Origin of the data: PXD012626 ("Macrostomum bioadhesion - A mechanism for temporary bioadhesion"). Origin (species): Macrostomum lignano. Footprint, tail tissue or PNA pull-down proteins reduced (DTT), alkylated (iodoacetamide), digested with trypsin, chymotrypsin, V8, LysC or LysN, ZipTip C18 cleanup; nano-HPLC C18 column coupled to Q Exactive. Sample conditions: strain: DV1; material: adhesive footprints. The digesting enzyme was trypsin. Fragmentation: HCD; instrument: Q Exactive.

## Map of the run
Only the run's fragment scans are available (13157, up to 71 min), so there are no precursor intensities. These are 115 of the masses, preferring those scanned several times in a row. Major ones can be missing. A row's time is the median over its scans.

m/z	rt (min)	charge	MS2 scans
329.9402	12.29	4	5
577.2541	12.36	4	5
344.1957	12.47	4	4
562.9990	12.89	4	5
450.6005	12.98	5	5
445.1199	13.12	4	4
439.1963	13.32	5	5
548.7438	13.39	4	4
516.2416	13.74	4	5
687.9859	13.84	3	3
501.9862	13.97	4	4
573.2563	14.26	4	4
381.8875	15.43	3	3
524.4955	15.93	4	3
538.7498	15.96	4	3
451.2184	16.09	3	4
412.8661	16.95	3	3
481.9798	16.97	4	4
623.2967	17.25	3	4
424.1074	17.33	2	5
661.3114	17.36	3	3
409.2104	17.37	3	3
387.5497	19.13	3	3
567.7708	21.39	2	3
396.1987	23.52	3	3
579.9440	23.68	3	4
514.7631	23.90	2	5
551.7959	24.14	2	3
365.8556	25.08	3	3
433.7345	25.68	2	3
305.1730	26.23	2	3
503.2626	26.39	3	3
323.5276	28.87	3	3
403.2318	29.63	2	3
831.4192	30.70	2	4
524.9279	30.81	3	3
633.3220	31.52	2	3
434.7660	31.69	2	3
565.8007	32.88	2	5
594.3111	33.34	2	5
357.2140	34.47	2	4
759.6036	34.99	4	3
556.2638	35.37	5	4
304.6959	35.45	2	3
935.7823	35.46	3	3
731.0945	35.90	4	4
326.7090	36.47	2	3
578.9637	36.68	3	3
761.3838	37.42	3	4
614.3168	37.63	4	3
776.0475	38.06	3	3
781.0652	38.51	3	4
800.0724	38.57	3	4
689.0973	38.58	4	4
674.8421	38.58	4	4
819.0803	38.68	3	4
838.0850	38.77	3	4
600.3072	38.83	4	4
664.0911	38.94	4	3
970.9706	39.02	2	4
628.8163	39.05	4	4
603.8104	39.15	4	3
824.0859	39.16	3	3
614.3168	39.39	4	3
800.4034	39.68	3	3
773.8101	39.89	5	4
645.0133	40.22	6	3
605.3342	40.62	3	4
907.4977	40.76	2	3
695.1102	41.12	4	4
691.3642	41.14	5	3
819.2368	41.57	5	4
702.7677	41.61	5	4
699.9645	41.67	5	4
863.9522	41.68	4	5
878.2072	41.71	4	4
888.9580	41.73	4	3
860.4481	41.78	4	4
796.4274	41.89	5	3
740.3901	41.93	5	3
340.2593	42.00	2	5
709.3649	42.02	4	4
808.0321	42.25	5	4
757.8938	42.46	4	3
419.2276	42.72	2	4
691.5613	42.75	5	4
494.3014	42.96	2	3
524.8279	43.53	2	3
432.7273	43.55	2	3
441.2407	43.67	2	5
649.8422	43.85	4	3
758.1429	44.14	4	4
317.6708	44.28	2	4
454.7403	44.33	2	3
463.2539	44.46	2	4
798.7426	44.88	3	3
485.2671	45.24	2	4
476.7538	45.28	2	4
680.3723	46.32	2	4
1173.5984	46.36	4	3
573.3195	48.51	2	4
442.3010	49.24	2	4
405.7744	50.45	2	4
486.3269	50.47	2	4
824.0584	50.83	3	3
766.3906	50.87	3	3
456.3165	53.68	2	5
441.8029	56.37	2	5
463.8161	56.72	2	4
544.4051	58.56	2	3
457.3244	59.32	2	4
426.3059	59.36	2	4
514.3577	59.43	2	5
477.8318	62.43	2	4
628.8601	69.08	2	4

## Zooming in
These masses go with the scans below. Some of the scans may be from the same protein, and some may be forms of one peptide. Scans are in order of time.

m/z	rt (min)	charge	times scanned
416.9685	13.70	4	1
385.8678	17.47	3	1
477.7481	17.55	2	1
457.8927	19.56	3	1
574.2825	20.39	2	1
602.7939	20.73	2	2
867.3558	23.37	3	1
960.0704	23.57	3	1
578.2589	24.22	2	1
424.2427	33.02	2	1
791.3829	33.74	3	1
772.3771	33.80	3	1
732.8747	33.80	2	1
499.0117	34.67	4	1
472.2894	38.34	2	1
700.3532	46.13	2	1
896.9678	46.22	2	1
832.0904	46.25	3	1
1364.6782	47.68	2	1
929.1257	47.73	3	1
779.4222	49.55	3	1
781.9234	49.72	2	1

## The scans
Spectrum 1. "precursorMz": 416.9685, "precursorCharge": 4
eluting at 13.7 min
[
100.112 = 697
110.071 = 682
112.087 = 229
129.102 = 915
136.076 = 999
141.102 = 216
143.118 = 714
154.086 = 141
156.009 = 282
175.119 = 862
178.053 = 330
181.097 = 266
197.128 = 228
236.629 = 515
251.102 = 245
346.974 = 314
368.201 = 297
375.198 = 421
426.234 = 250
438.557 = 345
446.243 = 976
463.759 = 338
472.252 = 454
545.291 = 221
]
Identified fragments: nothing assigned
ID: no reliable match

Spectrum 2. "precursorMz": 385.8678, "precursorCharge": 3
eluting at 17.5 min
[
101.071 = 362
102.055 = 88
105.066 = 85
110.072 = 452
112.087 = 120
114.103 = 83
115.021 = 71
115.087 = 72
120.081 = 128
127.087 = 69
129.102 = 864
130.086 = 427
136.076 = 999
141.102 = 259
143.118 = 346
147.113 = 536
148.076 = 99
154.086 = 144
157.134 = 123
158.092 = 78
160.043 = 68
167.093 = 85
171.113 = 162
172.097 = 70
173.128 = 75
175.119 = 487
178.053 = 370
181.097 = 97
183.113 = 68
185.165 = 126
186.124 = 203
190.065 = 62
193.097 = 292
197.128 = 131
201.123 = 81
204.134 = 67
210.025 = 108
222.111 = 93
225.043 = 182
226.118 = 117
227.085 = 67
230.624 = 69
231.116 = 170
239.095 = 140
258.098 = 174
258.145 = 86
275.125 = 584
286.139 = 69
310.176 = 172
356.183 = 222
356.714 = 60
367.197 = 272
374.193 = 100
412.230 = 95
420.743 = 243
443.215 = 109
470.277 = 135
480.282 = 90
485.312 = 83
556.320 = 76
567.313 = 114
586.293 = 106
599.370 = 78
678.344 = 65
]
Identified fragments:
* 147.113 = y1
* 310.176 = y2
* 367.197 = y3
* 480.282 = y4
* 567.313 = y5
* 275.125 = b2
* 374.193 = b3
* 231.116 = b4++
* 129.102 = y1-H2O
* 130.086 = y1-NH3
* 678.344 = y6-NH3
* 356.183 = b3-H2O
* 443.215 = b4-H2O
* 222.111 = b4-H2O++
* 286.139 = b5-H2O++
* 258.145 = internal SLG
* 101.071 = immonium Q
* 110.072 = immonium H
* 136.076 = immonium Y
ID: HHVSQSLGYK (near certain)

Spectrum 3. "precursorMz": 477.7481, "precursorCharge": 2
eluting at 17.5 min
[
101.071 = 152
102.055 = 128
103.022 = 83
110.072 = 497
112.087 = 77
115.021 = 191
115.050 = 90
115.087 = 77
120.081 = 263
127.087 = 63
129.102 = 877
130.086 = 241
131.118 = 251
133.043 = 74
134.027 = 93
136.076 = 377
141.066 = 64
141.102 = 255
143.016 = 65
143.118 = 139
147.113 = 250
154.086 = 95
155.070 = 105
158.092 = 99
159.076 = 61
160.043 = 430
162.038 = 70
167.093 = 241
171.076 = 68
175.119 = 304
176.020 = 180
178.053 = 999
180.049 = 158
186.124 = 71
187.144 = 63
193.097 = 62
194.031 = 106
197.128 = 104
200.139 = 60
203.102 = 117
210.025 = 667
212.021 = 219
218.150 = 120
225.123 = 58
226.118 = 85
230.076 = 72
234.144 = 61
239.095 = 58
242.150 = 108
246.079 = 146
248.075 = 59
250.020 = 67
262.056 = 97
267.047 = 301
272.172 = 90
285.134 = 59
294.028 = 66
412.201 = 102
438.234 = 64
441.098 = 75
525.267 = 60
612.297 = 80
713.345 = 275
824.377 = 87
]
Identified fragments:
* 147.113 = y1
* 218.150 = y2
* 438.234 = y4
* 525.267 = y5
* 612.297 = y6
* 713.345 = y7
* 242.150 = b2
* 129.102 = y1-H2O
* 130.086 = y1-NH3
* 200.139 = y2-H2O
* 824.377 = y8-NH3
* 412.201 = y8-H2O++
* 225.123 = b2-NH3
* 101.071 = immonium Q
* 136.076 = immonium Y
ID: IQTSSGYAK (near certain)

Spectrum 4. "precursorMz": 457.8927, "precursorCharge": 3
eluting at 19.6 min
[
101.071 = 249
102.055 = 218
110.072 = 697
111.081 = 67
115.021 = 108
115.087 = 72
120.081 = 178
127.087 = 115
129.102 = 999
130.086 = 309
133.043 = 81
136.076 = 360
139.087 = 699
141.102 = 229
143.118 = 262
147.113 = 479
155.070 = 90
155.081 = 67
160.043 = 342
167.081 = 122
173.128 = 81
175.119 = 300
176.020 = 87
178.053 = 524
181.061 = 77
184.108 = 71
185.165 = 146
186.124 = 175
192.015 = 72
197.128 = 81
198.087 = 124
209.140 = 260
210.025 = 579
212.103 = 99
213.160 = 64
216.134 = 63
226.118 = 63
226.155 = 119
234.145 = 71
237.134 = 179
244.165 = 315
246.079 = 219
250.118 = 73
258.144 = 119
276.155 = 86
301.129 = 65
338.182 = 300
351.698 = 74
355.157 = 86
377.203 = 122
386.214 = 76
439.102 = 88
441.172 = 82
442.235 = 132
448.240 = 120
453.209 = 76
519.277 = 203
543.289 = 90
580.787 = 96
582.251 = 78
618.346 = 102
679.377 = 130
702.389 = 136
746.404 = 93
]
Identified fragments:
* 147.113 = y1
* 276.155 = y2
* 377.203 = y3
* 448.240 = y4
* 519.277 = y5
* 618.346 = y6
* 746.404 = y7
* 442.235 = y8++
* 580.787 = y10++
* 212.103 = b2
* 129.102 = y1-H2O
* 130.086 = y1-NH3
* 258.144 = y2-H2O
* 184.108 = a2
* 101.071 = immonium Q
* 102.055 = immonium E
* 110.072 = immonium H
* 136.076 = immonium Y
ID: [+57.0215]-GPNYHQVAATEK (likely)

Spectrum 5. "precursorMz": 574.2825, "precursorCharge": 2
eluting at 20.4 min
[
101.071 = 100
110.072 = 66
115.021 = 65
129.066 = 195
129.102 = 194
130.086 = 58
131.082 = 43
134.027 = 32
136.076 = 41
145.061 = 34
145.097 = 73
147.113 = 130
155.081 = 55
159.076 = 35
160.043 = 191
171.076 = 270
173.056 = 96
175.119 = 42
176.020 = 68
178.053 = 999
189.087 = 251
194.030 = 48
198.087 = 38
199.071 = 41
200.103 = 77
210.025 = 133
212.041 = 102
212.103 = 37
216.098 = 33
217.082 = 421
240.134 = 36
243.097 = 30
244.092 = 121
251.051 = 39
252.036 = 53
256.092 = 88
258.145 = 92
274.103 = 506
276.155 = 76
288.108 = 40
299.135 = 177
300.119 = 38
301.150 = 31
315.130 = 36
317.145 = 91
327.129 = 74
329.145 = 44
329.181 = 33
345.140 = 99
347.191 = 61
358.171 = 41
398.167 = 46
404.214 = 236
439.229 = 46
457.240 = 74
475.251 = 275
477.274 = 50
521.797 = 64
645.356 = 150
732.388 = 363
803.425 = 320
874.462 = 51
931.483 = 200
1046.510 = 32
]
Identified fragments:
* 147.113 = y1
* 276.155 = y2
* 347.191 = y3
* 404.214 = y4
* 475.251 = y5
* 645.356 = y7
* 732.388 = y8
* 803.425 = y9
* 874.462 = y10
* 931.483 = y11
* 1046.510 = y12
* 217.082 = b2
* 274.103 = b3
* 345.140 = b4
* 129.102 = y1-H2O
* 130.086 = y1-NH3
* 258.145 = y2-H2O
* 329.181 = y3-H2O
* 457.240 = y5-H2O
* 199.071 = b2-H2O
* 256.092 = b3-H2O
* 327.129 = b4-H2O
* 398.167 = b5-H2O
* 189.087 = a2
* 317.145 = a4
* 101.071 = internal GA-CO
* 129.066 = internal GA
* 131.082 = internal AS-CO
* 145.061 = internal DG-CO
* 159.076 = internal AS
* 173.056 = internal DG
* 200.103 = internal GAA
* 244.092 = internal DGA
* 301.150 = internal AASA
* 315.130 = internal DGAA
* 329.145 = internal AGAE
ID: TDGAASAVAGAEK (near certain)

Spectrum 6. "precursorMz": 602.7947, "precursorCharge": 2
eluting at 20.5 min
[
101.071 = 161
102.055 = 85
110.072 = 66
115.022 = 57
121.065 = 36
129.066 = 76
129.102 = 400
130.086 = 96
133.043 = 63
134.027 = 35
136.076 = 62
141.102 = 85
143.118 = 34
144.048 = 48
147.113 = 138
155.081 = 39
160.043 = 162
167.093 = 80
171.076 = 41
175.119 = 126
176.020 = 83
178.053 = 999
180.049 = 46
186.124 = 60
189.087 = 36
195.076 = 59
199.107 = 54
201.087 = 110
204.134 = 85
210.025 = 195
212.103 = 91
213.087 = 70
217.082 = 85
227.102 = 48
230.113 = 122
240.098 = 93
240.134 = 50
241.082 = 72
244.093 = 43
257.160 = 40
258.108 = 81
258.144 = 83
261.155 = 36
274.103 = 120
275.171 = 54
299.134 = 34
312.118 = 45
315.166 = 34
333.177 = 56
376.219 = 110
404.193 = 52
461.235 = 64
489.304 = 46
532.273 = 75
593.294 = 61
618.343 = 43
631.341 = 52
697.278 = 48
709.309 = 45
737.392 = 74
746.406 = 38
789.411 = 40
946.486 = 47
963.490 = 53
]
Identified fragments:
* 147.113 = y1
* 275.171 = y2
* 376.219 = y3
* 489.304 = y4
* 618.343 = y5
* 746.406 = y6
* 946.486 = y8
* 258.108 = b2
* 129.102 = y1-H2O
* 130.086 = y1-NH3
* 257.160 = y2-H2O
* 258.144 = y2-NH3
* 240.098 = b2-H2O
* 241.082 = b2-NH3
* 312.118 = b3-NH3
* 697.278 = b6-H2O
* 101.071 = a1
* 230.113 = a2
* 593.294 = prec-H2O++
* 102.055 = immonium E
ID: QEAEQELTQK with an M+1 precursor (very likely)

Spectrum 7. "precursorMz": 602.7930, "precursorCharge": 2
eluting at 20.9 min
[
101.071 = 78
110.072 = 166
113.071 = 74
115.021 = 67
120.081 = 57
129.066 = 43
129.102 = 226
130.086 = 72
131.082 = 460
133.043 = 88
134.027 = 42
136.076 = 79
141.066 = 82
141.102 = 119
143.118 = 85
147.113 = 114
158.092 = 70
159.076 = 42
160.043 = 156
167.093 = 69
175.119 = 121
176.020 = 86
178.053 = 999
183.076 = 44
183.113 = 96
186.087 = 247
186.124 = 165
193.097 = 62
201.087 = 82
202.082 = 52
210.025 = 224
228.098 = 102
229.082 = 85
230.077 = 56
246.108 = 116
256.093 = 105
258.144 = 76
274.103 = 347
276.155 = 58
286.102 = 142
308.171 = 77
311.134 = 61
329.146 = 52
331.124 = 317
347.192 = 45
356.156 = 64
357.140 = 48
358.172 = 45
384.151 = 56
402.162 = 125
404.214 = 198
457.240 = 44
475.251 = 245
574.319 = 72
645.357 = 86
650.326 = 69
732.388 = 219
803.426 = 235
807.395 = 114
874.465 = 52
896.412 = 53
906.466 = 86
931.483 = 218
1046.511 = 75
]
Relative to scan 5, this peptide measures about 57.02 Da heavier. The peaks in common include that scan's y4, y5, y7, y8, y9, y10, y11 and y12. Moved by the same mass: scan 5's b2 to 274.103, b3 to 331.124, b4 to 402.162.
Identified fragments:
* 147.113 = y1
* 276.155 = y2
* 347.192 = y3
* 404.214 = y4
* 475.251 = y5
* 574.319 = y6
* 645.357 = y7
* 732.388 = y8
* 803.426 = y9
* 874.465 = y10
* 931.483 = y11
* 1046.511 = y12
* 159.076 = b1
* 274.103 = b2
* 331.124 = b3
* 402.162 = b4
* 129.102 = y1-H2O
* 130.086 = y1-NH3
* 258.144 = y2-H2O
* 457.240 = y5-H2O
* 256.093 = b2-H2O
* 384.151 = b4-H2O
* 131.082 = a1
* 246.108 = a2
* 101.071 = internal GA-CO
* 129.066 = internal GA
* 183.076 = internal AE-H2O
* 201.087 = internal AE
* 329.146 = internal AGAE
ID: [+57.0215]-TDGAASAVAGAEK (very likely)

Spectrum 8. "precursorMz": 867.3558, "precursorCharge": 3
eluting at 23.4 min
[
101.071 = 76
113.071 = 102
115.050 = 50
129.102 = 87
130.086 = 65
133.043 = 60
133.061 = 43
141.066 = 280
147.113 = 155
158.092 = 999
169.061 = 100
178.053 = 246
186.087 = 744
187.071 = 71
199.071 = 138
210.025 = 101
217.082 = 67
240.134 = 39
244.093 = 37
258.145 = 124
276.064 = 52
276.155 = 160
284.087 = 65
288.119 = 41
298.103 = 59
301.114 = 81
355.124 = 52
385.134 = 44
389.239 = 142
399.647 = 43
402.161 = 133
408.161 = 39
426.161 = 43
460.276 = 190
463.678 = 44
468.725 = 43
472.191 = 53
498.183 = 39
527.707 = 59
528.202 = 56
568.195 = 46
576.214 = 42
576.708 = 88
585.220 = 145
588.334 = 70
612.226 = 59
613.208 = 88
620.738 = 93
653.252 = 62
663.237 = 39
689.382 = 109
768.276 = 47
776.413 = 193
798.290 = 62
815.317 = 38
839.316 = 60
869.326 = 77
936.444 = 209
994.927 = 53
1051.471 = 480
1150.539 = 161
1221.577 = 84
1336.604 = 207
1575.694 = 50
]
Identified fragments: nothing assigned
ID: none found

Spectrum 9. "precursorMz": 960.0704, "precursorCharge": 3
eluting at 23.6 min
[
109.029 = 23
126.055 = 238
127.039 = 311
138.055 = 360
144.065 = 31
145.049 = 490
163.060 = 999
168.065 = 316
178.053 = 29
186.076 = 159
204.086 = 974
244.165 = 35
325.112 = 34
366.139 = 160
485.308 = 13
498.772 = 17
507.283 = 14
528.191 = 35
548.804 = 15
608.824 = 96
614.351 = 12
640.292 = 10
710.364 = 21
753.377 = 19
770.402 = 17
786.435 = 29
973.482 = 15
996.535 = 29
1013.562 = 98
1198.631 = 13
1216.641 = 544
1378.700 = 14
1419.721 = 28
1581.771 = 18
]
Identified fragments:
* 244.165 = y2
* 485.308 = y4
* 614.351 = y5
* 786.435 = y7
* 770.402 = b7
* 640.292 = b6-NH3
* 753.377 = b7-NH3
* 138.055 = ox HexNAc fragment
* 144.065 = ox HexNAc fragment
* 168.065 = ox HexNAc-2H2O
* 186.076 = ox HexNAc-H2O
* 204.086 = ox HexNAc
* 366.139 = ox HexHexNAc
* 507.283 = Y0++
* 528.191 = ox Hex2HexNAc
* 608.824 = Y1++
* 710.364 = Y2++
* 1013.562 = Y0
* 1216.641 = Y1
* 1419.721 = Y2
* 1581.771 = Y3
ID: IN[+1864.6342]ATEQLPK (very likely)

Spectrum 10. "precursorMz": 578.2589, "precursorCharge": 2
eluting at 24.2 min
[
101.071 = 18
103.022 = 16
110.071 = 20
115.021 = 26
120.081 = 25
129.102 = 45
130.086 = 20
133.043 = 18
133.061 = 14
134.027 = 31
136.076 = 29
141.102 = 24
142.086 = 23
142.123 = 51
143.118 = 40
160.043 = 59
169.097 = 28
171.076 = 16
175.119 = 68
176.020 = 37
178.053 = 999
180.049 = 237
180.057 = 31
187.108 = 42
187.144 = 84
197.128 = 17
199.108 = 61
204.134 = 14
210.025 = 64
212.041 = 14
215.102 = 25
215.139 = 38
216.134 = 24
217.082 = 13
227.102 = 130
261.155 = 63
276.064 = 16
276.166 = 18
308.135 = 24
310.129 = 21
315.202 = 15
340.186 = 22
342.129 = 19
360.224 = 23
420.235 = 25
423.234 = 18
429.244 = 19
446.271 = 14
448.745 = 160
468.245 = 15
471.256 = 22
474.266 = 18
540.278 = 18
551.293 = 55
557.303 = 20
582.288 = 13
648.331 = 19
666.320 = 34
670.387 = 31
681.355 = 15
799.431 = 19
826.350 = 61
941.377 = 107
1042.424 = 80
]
Identified fragments:
* 175.119 = y1
* 276.166 = y2
* 423.234 = y3
* 551.293 = y4
* 666.320 = y5
* 826.350 = y6
* 941.377 = y7
* 1042.424 = y8
* 215.139 = b2
* 197.128 = b2-H2O
* 187.144 = a2
* 101.071 = immonium Q
* 120.081 = immonium F
* 133.043 = immonium C(cam)
ID: ITDC[+57.0215]DQFTR (near certain)

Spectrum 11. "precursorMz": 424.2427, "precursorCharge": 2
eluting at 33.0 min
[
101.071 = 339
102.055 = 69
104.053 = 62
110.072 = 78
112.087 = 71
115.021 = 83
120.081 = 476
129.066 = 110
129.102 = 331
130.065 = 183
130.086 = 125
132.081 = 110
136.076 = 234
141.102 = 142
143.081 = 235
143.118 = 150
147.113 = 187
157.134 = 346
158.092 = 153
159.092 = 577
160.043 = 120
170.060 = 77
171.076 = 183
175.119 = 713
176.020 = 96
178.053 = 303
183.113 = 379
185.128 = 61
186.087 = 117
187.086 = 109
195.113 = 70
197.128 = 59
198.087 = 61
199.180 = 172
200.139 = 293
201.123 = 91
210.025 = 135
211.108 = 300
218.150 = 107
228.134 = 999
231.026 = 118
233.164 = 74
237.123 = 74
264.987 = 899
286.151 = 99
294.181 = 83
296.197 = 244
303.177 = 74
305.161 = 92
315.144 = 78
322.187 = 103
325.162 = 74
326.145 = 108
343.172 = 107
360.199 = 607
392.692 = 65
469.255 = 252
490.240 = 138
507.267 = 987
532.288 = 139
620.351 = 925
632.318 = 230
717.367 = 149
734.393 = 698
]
Identified fragments:
* 175.119 = y1
* 303.177 = y2
* 360.199 = y3
* 507.267 = y4
* 620.351 = y5
* 734.393 = y6
* 228.134 = b2
* 158.092 = y1-NH3
* 286.151 = y2-NH3
* 343.172 = y3-NH3
* 490.240 = y4-NH3
* 717.367 = y6-NH3
* 211.108 = b2-NH3
* 200.139 = a2
* 186.087 = internal GQ
* 101.071 = immonium Q
* 112.087 = immonium R-NH3
* 120.081 = immonium F
ID: INIFGQR (near certain)

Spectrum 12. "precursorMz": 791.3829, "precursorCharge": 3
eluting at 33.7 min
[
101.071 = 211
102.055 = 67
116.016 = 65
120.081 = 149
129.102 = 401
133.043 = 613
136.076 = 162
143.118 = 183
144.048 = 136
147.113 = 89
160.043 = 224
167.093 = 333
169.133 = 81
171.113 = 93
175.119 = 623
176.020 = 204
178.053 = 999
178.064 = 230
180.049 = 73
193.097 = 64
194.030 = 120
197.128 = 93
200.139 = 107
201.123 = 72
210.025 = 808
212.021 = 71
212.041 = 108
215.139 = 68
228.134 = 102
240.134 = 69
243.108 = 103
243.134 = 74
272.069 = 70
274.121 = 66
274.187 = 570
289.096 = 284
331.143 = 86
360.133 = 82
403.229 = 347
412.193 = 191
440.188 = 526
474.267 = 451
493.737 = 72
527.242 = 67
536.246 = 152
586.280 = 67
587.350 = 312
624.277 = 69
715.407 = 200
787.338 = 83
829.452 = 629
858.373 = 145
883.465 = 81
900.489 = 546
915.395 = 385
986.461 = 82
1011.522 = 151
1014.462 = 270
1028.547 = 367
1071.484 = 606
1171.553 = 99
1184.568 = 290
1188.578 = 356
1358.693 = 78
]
Identified fragments:
* 175.119 = y1
* 274.187 = y2
* 403.229 = y3
* 474.267 = y4
* 587.350 = y5
* 715.407 = y6
* 829.452 = y7
* 900.489 = y8
* 1028.547 = y9
* 1188.578 = y10
* 1358.693 = y12
* 440.188 = b4
* 624.277 = b6
* 787.338 = b7
* 858.373 = b8
* 915.395 = b9
* 1014.462 = b10
* 1071.484 = b11
* 536.246 = b11++
* 1184.568 = b12
* 883.465 = y8-NH3
* 1011.522 = y9-NH3
* 1171.553 = y10-NH3
* 586.280 = y10-NH3++
* 527.242 = b11-H2O++
* 412.193 = a4
* 986.461 = a10
* 143.118 = internal GL-CO
* 171.113 = internal GL
* 228.134 = internal AGV
* 243.108 = internal NQ
* 274.121 = internal LC[+57.0215]
* 289.096 = internal C[+57.0215]Q
* 331.143 = internal GLC[+57.0215]
* 360.133 = internal C[+57.0215]QA
* 101.071 = immonium Q
* 102.055 = immonium E
* 133.043 = immonium C(cam)
* 136.076 = immonium Y
ID: SSAH[+57.0215]PSYAGVGLC[+57.0215]QANQLAEVR (toss-up); or [+57.0215]-SSAHPSYAGVGLC[+57.0215]QANQLAEVR (long shot)
These differ only in where the modification sits.

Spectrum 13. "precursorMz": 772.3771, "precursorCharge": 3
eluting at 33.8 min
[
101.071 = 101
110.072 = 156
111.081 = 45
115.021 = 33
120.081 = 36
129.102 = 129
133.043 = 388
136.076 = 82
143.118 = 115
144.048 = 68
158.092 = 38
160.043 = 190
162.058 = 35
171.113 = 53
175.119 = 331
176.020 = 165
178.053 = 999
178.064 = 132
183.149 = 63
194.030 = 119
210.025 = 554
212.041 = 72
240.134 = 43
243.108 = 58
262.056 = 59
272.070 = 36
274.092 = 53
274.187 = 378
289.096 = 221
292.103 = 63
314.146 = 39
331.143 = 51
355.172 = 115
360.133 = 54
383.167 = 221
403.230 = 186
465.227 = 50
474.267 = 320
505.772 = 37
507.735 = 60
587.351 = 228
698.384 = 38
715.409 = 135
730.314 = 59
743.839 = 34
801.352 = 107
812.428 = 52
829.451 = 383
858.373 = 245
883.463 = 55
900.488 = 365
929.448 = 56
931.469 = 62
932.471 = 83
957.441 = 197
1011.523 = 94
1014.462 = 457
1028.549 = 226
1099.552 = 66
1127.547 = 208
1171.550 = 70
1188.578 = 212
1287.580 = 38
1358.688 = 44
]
Identified fragments:
* 175.119 = y1
* 274.187 = y2
* 403.230 = y3
* 474.267 = y4
* 587.351 = y5
* 715.409 = y6
* 829.451 = y7
* 900.488 = y8
* 1028.549 = y9
* 1188.578 = y10
* 1358.688 = y12
* 383.167 = b4
* 730.314 = b7
* 801.352 = b8
* 858.373 = b9
* 957.441 = b10
* 1014.462 = b11
* 507.735 = b11++
* 1127.547 = b12
* 1287.580 = b13
* 743.839 = b15++
* 158.092 = y1-NH3
* 698.384 = y6-NH3
* 812.428 = y7-NH3
* 883.463 = y8-NH3
* 1011.523 = y9-NH3
* 505.772 = y9-H2O++
* 1171.550 = y10-NH3
* 355.172 = a4
* 929.448 = a10
* 1099.552 = a12
* 143.118 = internal GL-CO
* 171.113 = internal GL
* 243.108 = internal NQ
* 289.096 = internal C[+57.0215]Q
* 314.146 = internal QAN
* 331.143 = internal GLC[+57.0215]
* 360.133 = internal C[+57.0215]QA
* 101.071 = immonium Q
* 110.072 = immonium H
* 133.043 = immonium C(cam)
* 136.076 = immonium Y
ID: SSAHPSYAGVGLC[+57.0215]QANQLAEVR (near certain)

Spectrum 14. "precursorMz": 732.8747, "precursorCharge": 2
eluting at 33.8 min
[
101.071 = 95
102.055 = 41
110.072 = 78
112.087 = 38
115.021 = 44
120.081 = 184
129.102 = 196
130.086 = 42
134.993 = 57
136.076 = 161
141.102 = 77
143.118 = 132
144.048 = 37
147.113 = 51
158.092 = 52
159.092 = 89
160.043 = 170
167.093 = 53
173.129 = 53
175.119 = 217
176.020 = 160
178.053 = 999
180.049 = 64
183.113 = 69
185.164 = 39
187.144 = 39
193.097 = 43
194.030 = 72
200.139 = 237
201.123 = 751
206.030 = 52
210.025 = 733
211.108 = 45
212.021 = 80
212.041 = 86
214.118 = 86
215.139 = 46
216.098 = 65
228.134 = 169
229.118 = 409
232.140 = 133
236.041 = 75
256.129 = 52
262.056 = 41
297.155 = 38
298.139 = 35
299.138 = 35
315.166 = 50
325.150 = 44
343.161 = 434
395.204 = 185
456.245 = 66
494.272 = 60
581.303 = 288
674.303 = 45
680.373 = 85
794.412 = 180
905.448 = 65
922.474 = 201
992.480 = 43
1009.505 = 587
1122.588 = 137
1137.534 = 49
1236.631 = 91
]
Identified fragments:
* 175.119 = y1
* 232.140 = y2
* 395.204 = y3
* 494.272 = y4
* 581.303 = y5
* 680.373 = y6
* 794.412 = y7
* 922.474 = y8
* 1009.505 = y9
* 1122.588 = y10
* 1236.631 = y11
* 229.118 = b2
* 343.161 = b3
* 456.245 = b4
* 158.092 = y1-NH3
* 905.448 = y8-NH3
* 992.480 = y9-NH3
* 211.108 = b2-H2O
* 325.150 = b3-H2O
* 201.123 = a2
* 315.166 = a3
* 200.139 = internal IN-CO
* 214.118 = internal NV
* 216.098 = internal SQ
* 228.134 = internal IN
* 101.071 = immonium Q
* 112.087 = immonium R-NH3
* 136.076 = immonium Y
ID: DINLSQNVSVYGR (near certain)

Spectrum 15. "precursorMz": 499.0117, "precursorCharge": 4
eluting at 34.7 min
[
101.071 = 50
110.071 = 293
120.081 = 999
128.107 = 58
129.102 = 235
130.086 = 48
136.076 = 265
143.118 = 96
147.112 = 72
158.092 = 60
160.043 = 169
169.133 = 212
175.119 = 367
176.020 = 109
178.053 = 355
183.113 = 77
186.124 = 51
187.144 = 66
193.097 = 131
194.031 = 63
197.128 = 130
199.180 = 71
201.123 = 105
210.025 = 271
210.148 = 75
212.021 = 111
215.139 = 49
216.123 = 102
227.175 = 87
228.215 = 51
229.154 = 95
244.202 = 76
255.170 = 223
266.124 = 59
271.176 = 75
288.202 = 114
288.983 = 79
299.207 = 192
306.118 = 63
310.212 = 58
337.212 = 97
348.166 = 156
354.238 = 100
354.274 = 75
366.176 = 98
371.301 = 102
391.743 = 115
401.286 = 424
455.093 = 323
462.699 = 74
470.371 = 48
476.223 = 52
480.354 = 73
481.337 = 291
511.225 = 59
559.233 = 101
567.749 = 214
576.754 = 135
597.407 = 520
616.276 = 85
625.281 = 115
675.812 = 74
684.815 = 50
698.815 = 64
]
Identified fragments:
* 175.119 = y1
* 288.202 = y2
* 401.286 = y3
* 597.407 = y5
* 299.207 = y5++
* 366.176 = b3
* 576.754 = b10++
* 625.281 = b11++
* 698.815 = b12++
* 158.092 = y1-NH3
* 271.176 = y2-NH3
* 348.166 = b3-H2O
* 476.223 = b4-H2O
* 567.749 = b10-H2O++
* 616.276 = b11-H2O++
* 201.123 = a2
* 169.133 = internal PV-CO
* 197.128 = internal PV
* 199.180 = internal LI-CO
* 227.175 = internal LI
* 266.124 = internal HQ
* 310.212 = internal PVL
* 101.071 = immonium Q
* 110.071 = immonium H
* 120.081 = immonium F
ID: EVHQTNDGRDPFPVLIR (very likely)

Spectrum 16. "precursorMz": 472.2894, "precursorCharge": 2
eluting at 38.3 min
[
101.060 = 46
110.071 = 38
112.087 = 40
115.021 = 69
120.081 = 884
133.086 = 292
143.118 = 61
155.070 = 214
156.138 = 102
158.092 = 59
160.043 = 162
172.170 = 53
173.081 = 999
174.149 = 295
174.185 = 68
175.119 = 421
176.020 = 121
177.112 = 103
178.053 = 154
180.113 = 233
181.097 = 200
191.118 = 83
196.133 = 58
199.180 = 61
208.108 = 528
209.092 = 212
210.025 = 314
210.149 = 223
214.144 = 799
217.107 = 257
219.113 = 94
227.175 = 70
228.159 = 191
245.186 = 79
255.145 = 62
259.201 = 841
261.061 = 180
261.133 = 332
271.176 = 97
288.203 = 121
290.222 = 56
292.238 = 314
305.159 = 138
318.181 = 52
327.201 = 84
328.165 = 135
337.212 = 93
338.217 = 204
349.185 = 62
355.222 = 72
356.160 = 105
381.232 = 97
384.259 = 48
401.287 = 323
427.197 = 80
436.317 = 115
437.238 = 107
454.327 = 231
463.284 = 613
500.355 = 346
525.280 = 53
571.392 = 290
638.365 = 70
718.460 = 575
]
Identified fragments:
* 175.119 = y1
* 288.203 = y2
* 401.287 = y3
* 500.355 = y4
* 571.392 = y5
* 718.460 = y6
* 158.092 = y1-NH3
* 271.176 = y2-NH3
* 384.259 = y3-NH3
* 208.108 = b2-H2O
* 209.092 = b2-NH3
* 356.160 = b3-NH3
* 427.197 = b4-NH3
* 525.280 = b5-H2O
* 638.365 = b6-H2O
* 463.284 = prec-H2O++
* 318.181 = internal FAV
* 112.087 = immonium R-NH3
* 120.081 = immonium F
ID: QPFAVLLR (near certain)

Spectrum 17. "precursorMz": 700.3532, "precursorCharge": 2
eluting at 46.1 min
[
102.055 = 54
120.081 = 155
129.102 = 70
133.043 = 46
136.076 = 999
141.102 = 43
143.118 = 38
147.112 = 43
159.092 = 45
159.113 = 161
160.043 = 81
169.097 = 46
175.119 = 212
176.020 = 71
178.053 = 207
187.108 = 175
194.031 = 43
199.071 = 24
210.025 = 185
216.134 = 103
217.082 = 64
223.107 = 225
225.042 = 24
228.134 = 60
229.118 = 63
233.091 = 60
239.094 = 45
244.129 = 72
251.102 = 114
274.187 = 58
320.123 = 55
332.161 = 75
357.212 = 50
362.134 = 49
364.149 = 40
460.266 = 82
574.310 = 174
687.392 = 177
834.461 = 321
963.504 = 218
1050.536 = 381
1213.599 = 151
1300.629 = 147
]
Identified fragments:
* 175.119 = y1
* 274.187 = y2
* 460.266 = y3
* 574.310 = y4
* 687.392 = y5
* 834.461 = y6
* 963.504 = y7
* 1050.536 = y8
* 1213.599 = y9
* 1300.629 = y10
* 187.108 = b2
* 169.097 = b2-H2O
* 332.161 = b3-H2O
* 159.113 = a2
* 199.071 = internal SE-H2O
* 217.082 = internal SE
* 223.107 = internal SY-CO
* 228.134 = internal LN
* 233.091 = internal SY-H2O
* 251.102 = internal SY
* 364.149 = internal SEF
* 102.055 = immonium E
* 120.081 = immonium F
* 136.076 = immonium Y
* 159.092 = immonium W
ID: VSYSEFLNWVR (near certain)

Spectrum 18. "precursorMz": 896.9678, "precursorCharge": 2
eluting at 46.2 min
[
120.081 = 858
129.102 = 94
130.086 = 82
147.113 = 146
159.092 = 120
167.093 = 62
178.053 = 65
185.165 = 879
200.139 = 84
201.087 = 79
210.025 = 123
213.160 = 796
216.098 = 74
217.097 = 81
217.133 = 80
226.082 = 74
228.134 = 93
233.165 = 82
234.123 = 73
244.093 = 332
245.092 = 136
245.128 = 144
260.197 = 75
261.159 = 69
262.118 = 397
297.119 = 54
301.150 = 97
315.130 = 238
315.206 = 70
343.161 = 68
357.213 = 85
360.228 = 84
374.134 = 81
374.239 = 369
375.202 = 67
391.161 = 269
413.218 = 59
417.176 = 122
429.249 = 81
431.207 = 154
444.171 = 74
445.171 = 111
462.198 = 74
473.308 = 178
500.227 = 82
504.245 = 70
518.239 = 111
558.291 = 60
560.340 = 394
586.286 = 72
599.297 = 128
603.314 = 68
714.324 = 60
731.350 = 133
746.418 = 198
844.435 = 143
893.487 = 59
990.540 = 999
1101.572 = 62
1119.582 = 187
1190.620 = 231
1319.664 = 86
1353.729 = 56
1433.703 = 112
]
Identified fragments:
* 147.113 = y1
* 260.197 = y2
* 374.239 = y3
* 473.308 = y4
* 560.340 = y5
* 746.418 = y6
* 893.487 = y7
* 990.540 = y8
* 1119.582 = y9
* 1190.620 = y10
* 1319.664 = y11
* 1433.703 = y12
* 213.160 = b2
* 360.228 = b3
* 603.314 = b5
* 129.102 = y1-H2O
* 130.086 = y1-NH3
* 357.213 = y3-NH3
* 1101.572 = y9-H2O
* 586.286 = b5-NH3
* 185.165 = a2
* 200.139 = internal NI-CO
* 201.087 = internal EA
* 216.098 = internal NE-CO
* 217.133 = internal PF-CO
* 226.082 = internal NE-H2O
* 228.134 = internal NI
* 233.165 = internal LF-CO
* 234.123 = internal FN-CO
* 244.093 = internal NE
* 245.128 = internal PF
* 261.159 = internal LF
* 262.118 = internal FN
* 297.119 = internal NEA-H2O
* 301.150 = internal SVN
* 315.130 = internal NEA
* 375.202 = internal LFN
* 391.161 = internal FNE
* 431.207 = internal PFW
* 444.171 = internal NEAE
* 462.198 = internal FNEA
* 504.245 = internal LFNE
* 518.239 = internal PFWS
* 731.350 = internal PFWSVN
* 120.081 = immonium F
* 159.092 = immonium W
ID: VLFNEAEPFWSVNIK (near certain)

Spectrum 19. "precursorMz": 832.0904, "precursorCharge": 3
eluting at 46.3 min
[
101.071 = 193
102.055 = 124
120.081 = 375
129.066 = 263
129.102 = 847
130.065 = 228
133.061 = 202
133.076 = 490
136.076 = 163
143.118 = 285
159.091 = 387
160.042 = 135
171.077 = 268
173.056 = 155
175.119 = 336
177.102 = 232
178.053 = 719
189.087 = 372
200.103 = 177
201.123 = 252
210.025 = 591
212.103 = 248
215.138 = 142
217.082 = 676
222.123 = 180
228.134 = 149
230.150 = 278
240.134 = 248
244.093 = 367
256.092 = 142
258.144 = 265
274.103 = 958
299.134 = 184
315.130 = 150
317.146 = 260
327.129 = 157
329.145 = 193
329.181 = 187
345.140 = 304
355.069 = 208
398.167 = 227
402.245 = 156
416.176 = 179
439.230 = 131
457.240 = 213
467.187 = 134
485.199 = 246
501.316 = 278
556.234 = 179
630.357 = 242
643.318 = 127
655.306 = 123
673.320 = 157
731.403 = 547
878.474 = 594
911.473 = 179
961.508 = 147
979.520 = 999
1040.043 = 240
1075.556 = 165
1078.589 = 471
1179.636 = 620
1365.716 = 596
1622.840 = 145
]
Against scan 5, the neutral mass is about 1346.70 Da heavier. The peaks in common include scan 5's b2, b3 and b4. Moved by the same mass: scan 5's y2 to 1622.840 (y13 here).
Identified fragments:
* 175.119 = y1
* 402.245 = y3
* 501.316 = y4
* 630.357 = y5
* 731.403 = y6
* 878.474 = y7
* 979.520 = y8
* 1078.589 = y9
* 1179.636 = y10
* 1365.716 = y11
* 1622.840 = y13
* 911.473 = y16++
* 1040.043 = y19++
* 1075.556 = y20++
* 217.082 = b2
* 274.103 = b3
* 345.140 = b4
* 416.176 = b5
* 673.320 = b8
* 961.508 = y8-H2O
* 256.092 = b3-H2O
* 327.129 = b4-H2O
* 398.167 = b5-H2O
* 485.199 = b6-H2O
* 556.234 = b7-H2O
* 655.306 = b8-H2O
* 189.087 = a2
* 317.146 = a4
* 101.071 = internal GA-CO
* 129.066 = internal GA
* 173.056 = internal DG
* 200.103 = internal GAA
* 201.123 = internal TV
* 228.134 = internal NL
* 230.150 = internal EK-CO
* 240.134 = internal EK-H2O
* 244.093 = internal DGA
* 258.144 = internal EK
* 315.130 = internal DGAA
* 329.145 = internal AGAE
* 329.181 = internal AEK
* 102.055 = immonium E
* 120.081 = immonium F
* 159.091 = immonium W
ID: TDGAASAVAGAEKWTVTFTEVNLR (near certain)

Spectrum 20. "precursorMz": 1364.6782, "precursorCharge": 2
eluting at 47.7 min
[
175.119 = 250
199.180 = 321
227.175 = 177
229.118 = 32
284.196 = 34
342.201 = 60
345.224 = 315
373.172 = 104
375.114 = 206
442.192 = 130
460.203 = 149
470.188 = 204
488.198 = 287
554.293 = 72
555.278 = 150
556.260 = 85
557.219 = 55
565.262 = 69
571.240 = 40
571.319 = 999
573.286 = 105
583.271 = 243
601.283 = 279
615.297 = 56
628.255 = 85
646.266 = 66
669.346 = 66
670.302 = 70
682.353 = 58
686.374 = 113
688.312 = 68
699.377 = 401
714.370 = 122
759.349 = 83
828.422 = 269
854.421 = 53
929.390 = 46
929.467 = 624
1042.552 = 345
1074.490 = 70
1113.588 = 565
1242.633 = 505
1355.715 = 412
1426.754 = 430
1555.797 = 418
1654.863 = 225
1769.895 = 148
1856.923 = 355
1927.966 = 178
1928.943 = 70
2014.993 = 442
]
Identified fragments:
* 175.119 = y1
* 345.224 = y3
* 571.319 = y5
* 699.377 = y6
* 828.422 = y7
* 929.467 = y8
* 1042.552 = y9
* 1113.588 = y10
* 1242.633 = y11
* 1355.715 = y12
* 1426.754 = y13
* 1555.797 = y14
* 1654.863 = y15
* 1769.895 = y16
* 1856.923 = y17
* 1927.966 = y18
* 2014.993 = y19
* 227.175 = b2
* 284.196 = b3
* 601.283 = b6
* 714.370 = b7
* 1074.490 = b11
* 554.293 = y5-NH3
* 682.353 = y6-NH3
* 583.271 = b6-H2O
* 854.421 = b9-H2O
* 199.180 = a2
* 573.286 = a6
* 686.374 = a7
* 229.118 = internal DI
* 373.172 = internal IGSD
* 375.114 = internal GSDD
ID: LIGSDDISASDVEALEALTEQPEGLR (near certain)

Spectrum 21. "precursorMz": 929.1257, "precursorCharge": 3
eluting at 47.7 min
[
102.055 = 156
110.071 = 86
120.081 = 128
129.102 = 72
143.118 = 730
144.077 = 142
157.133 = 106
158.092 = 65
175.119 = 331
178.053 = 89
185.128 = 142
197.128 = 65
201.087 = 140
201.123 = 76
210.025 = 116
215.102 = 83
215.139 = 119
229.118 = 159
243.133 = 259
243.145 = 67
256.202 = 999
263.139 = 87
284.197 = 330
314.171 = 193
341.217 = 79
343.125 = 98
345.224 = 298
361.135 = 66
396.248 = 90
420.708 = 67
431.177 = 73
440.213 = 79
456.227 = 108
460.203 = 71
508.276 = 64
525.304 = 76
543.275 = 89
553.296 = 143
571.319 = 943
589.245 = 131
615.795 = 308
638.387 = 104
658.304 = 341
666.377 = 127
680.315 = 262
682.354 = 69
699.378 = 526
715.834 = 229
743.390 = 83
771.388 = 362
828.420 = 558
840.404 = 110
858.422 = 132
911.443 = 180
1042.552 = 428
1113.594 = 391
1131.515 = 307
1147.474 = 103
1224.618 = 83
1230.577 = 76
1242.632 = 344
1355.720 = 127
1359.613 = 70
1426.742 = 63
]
Compared with scan 20, this peptide measures about 57.01 Da heavier. Recurring here: scan 20's y5, y6, y7, y9, y10, y11, y12 and y13. Moved by the same mass: scan 20's b2 to 284.197, b3 to 341.217, b6 to 658.304, b7 to 771.388, b11 to 1131.515.
Identified fragments:
* 175.119 = y1
* 345.224 = y3
* 571.319 = y5
* 699.378 = y6
* 828.420 = y7
* 1042.552 = y9
* 1113.594 = y10
* 1242.632 = y11
* 1355.720 = y12
* 1426.742 = y13
* 284.197 = b2
* 341.217 = b3
* 543.275 = b5
* 658.304 = b6
* 771.388 = b7
* 858.422 = b8
* 1131.515 = b11
* 1230.577 = b12
* 158.092 = y1-NH3
* 682.354 = y6-NH3
* 1224.618 = y11-H2O
* 840.404 = b8-H2O
* 911.443 = b9-H2O
* 143.118 = a1
* 256.202 = a2
* 743.390 = a7
* 157.133 = internal AL-CO
* 185.128 = internal AL
* 197.128 = internal LT-H2O
* 201.087 = internal EA
* 201.123 = internal IS
* 215.102 = internal DV
* 215.139 = internal LT
* 229.118 = internal DI
* 243.133 = internal LE
* 314.171 = internal EAL
* 361.135 = internal SASD
* 431.177 = internal SDDI
* 102.055 = immonium E
ID: [+57.0215]-LIGSDDISASDVEALEALTEQPEGLR (toss-up)

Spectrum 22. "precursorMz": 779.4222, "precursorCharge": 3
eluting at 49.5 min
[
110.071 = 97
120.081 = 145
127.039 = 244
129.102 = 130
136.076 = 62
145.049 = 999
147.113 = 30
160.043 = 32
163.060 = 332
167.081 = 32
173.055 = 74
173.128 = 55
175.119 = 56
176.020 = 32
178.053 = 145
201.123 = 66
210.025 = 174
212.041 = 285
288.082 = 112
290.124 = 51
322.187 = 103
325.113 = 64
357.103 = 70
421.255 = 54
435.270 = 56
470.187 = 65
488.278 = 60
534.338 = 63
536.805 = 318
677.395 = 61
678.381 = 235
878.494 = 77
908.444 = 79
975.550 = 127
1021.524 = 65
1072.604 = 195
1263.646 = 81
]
Identified fragments:
* 147.113 = y1
* 678.381 = y6
* 878.494 = y8
* 975.550 = y9
* 488.278 = y9++
* 1072.604 = y10
* 536.805 = y10++
* 173.055 = b2
* 288.082 = b3
* 908.444 = b9
* 1021.524 = b10
* 1263.646 = b12
* 129.102 = y1-H2O
* 357.103 = b4-H2O
* 470.187 = b5-H2O
* 322.187 = internal IAH
* 421.255 = internal VIAH
* 435.270 = internal IAHI
* 110.071 = immonium H
* 120.081 = immonium F
ID: DGDSLVIAHILEPPSLPSFSLK with an M+1 precursor (very likely)

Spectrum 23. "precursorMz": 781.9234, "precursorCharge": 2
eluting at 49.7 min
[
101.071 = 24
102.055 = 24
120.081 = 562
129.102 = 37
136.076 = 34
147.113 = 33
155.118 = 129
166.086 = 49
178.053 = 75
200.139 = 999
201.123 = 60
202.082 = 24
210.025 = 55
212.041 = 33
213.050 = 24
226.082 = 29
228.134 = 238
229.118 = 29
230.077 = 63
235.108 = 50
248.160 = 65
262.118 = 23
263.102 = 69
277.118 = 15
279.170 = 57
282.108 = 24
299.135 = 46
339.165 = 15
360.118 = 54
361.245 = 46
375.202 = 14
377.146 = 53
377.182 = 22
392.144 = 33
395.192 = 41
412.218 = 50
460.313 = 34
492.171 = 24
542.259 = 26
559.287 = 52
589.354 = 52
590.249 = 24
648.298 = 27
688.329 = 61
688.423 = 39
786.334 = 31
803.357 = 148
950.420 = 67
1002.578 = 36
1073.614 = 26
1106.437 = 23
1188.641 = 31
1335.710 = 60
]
Identified fragments:
* 147.113 = y1
* 248.160 = y2
* 361.245 = y3
* 460.313 = y4
* 589.354 = y5
* 688.423 = y6
* 1002.578 = y9
* 1073.614 = y10
* 1188.641 = y11
* 1335.710 = y12
* 228.134 = b2
* 375.202 = b3
* 648.298 = b6
* 129.102 = y1-H2O
* 200.139 = a2
* 201.123 = internal VE-CO
* 202.082 = internal SN
* 229.118 = internal VE
* 235.108 = internal FD-CO
* 263.102 = internal FD
* 102.055 = immonium E
* 120.081 = immonium F
ID: [+57.0215]-GIFDASNIVEVLTK (likely)

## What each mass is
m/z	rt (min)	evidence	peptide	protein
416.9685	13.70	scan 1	unknown	-
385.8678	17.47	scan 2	HHVSQSLGYK	EF-hand domain-containing protein 1 (A0A1I8HKJ3)
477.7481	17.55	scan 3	IQTSSGYAK	Phosphate carrier protein, mitochondrial (A0A1I8IM90)
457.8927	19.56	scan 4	[+57.0215]-GPNYHQVAATEK (uncertain)	a variant or close relative of VWFD domain-containing protein (A0A267G4B8), if the peptide is right
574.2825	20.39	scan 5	TDGAASAVAGAEK	VWFD domain-containing protein (A0A267G4B8)
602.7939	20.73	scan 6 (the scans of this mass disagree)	QEAEQELTQK with an M+1 precursor	Rootletin (A0A1I8FWZ5)
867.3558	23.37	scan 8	unknown	-
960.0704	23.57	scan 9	IN[+1864.6342]ATEQLPK	VWFD domain-containing protein (A0A267G4B8)
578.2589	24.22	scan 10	ITDC[+57.0215]DQFTR	EF-hand domain-containing protein 1 (A0A1I8HKJ3)
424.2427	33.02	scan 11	INIFGQR	EF-hand domain-containing protein 1 (A0A1I8HKJ3)
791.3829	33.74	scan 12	SSAH[+57.0215]PSYAGVGLC[+57.0215]QANQLAEVR (only a guess)	a variant or close relative of VWFD domain-containing protein (A0A267G4B8), if the peptide is right
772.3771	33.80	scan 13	SSAHPSYAGVGLC[+57.0215]QANQLAEVR	a variant or close relative of VWFD domain-containing protein (A0A267G4B8)
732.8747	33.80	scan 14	DINLSQNVSVYGR	EF-hand domain-containing protein 1 (A0A1I8HKJ3)
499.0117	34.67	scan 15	EVHQTNDGRDPFPVLIR	EF-hand domain-containing protein 1 (A0A1I8HKJ3)
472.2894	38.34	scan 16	QPFAVLLR	VWFD domain-containing protein (A0A267G4B8)
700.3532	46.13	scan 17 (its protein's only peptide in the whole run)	VSYSEFLNWVR	Uncharacterized protein (A0A267DR83) (rests on one peptide)
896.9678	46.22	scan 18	VLFNEAEPFWSVNIK	VWFD domain-containing protein (A0A267G4B8)
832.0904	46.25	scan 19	TDGAASAVAGAEKWTVTFTEVNLR	VWFD domain-containing protein (A0A267G4B8)
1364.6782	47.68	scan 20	LIGSDDISASDVEALEALTEQPEGLR	a variant or close relative of VWFD domain-containing protein (A0A267G4B8)
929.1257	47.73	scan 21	[+57.0215]-LIGSDDISASDVEALEALTEQPEGLR (uncertain)	a variant or close relative of VWFD domain-containing protein (A0A267G4B8), if the peptide is right
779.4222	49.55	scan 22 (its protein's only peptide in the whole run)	DGDSLVIAHILEPPSLPSFSLK with an M+1 precursor	UspA domain-containing protein (A0A267DRP7) (rests on one peptide)
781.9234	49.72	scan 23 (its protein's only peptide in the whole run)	[+57.0215]-GIFDASNIVEVLTK (uncertain)	VWFA domain-containing protein (A0A267GYC0), if the peptide is right (rests on one peptide)

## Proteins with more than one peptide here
- Scans 2, 10, 11, 14 and 15: 5 peptides of EF-hand domain-containing protein 1 (A0A1I8HKJ3). These scans cover residues 20-29, 163-175, 179-187, 275-291 and 494-500 of its 640 residues.
- Scans 5, 7, 9, 13, 16, 18, 19 and 20: 7 peptides of VWFD domain-containing protein (BOX15_Mlig008746g5, A0A267G4B8) or of its close relatives. Scans 4, 12 and 21 may belong here too.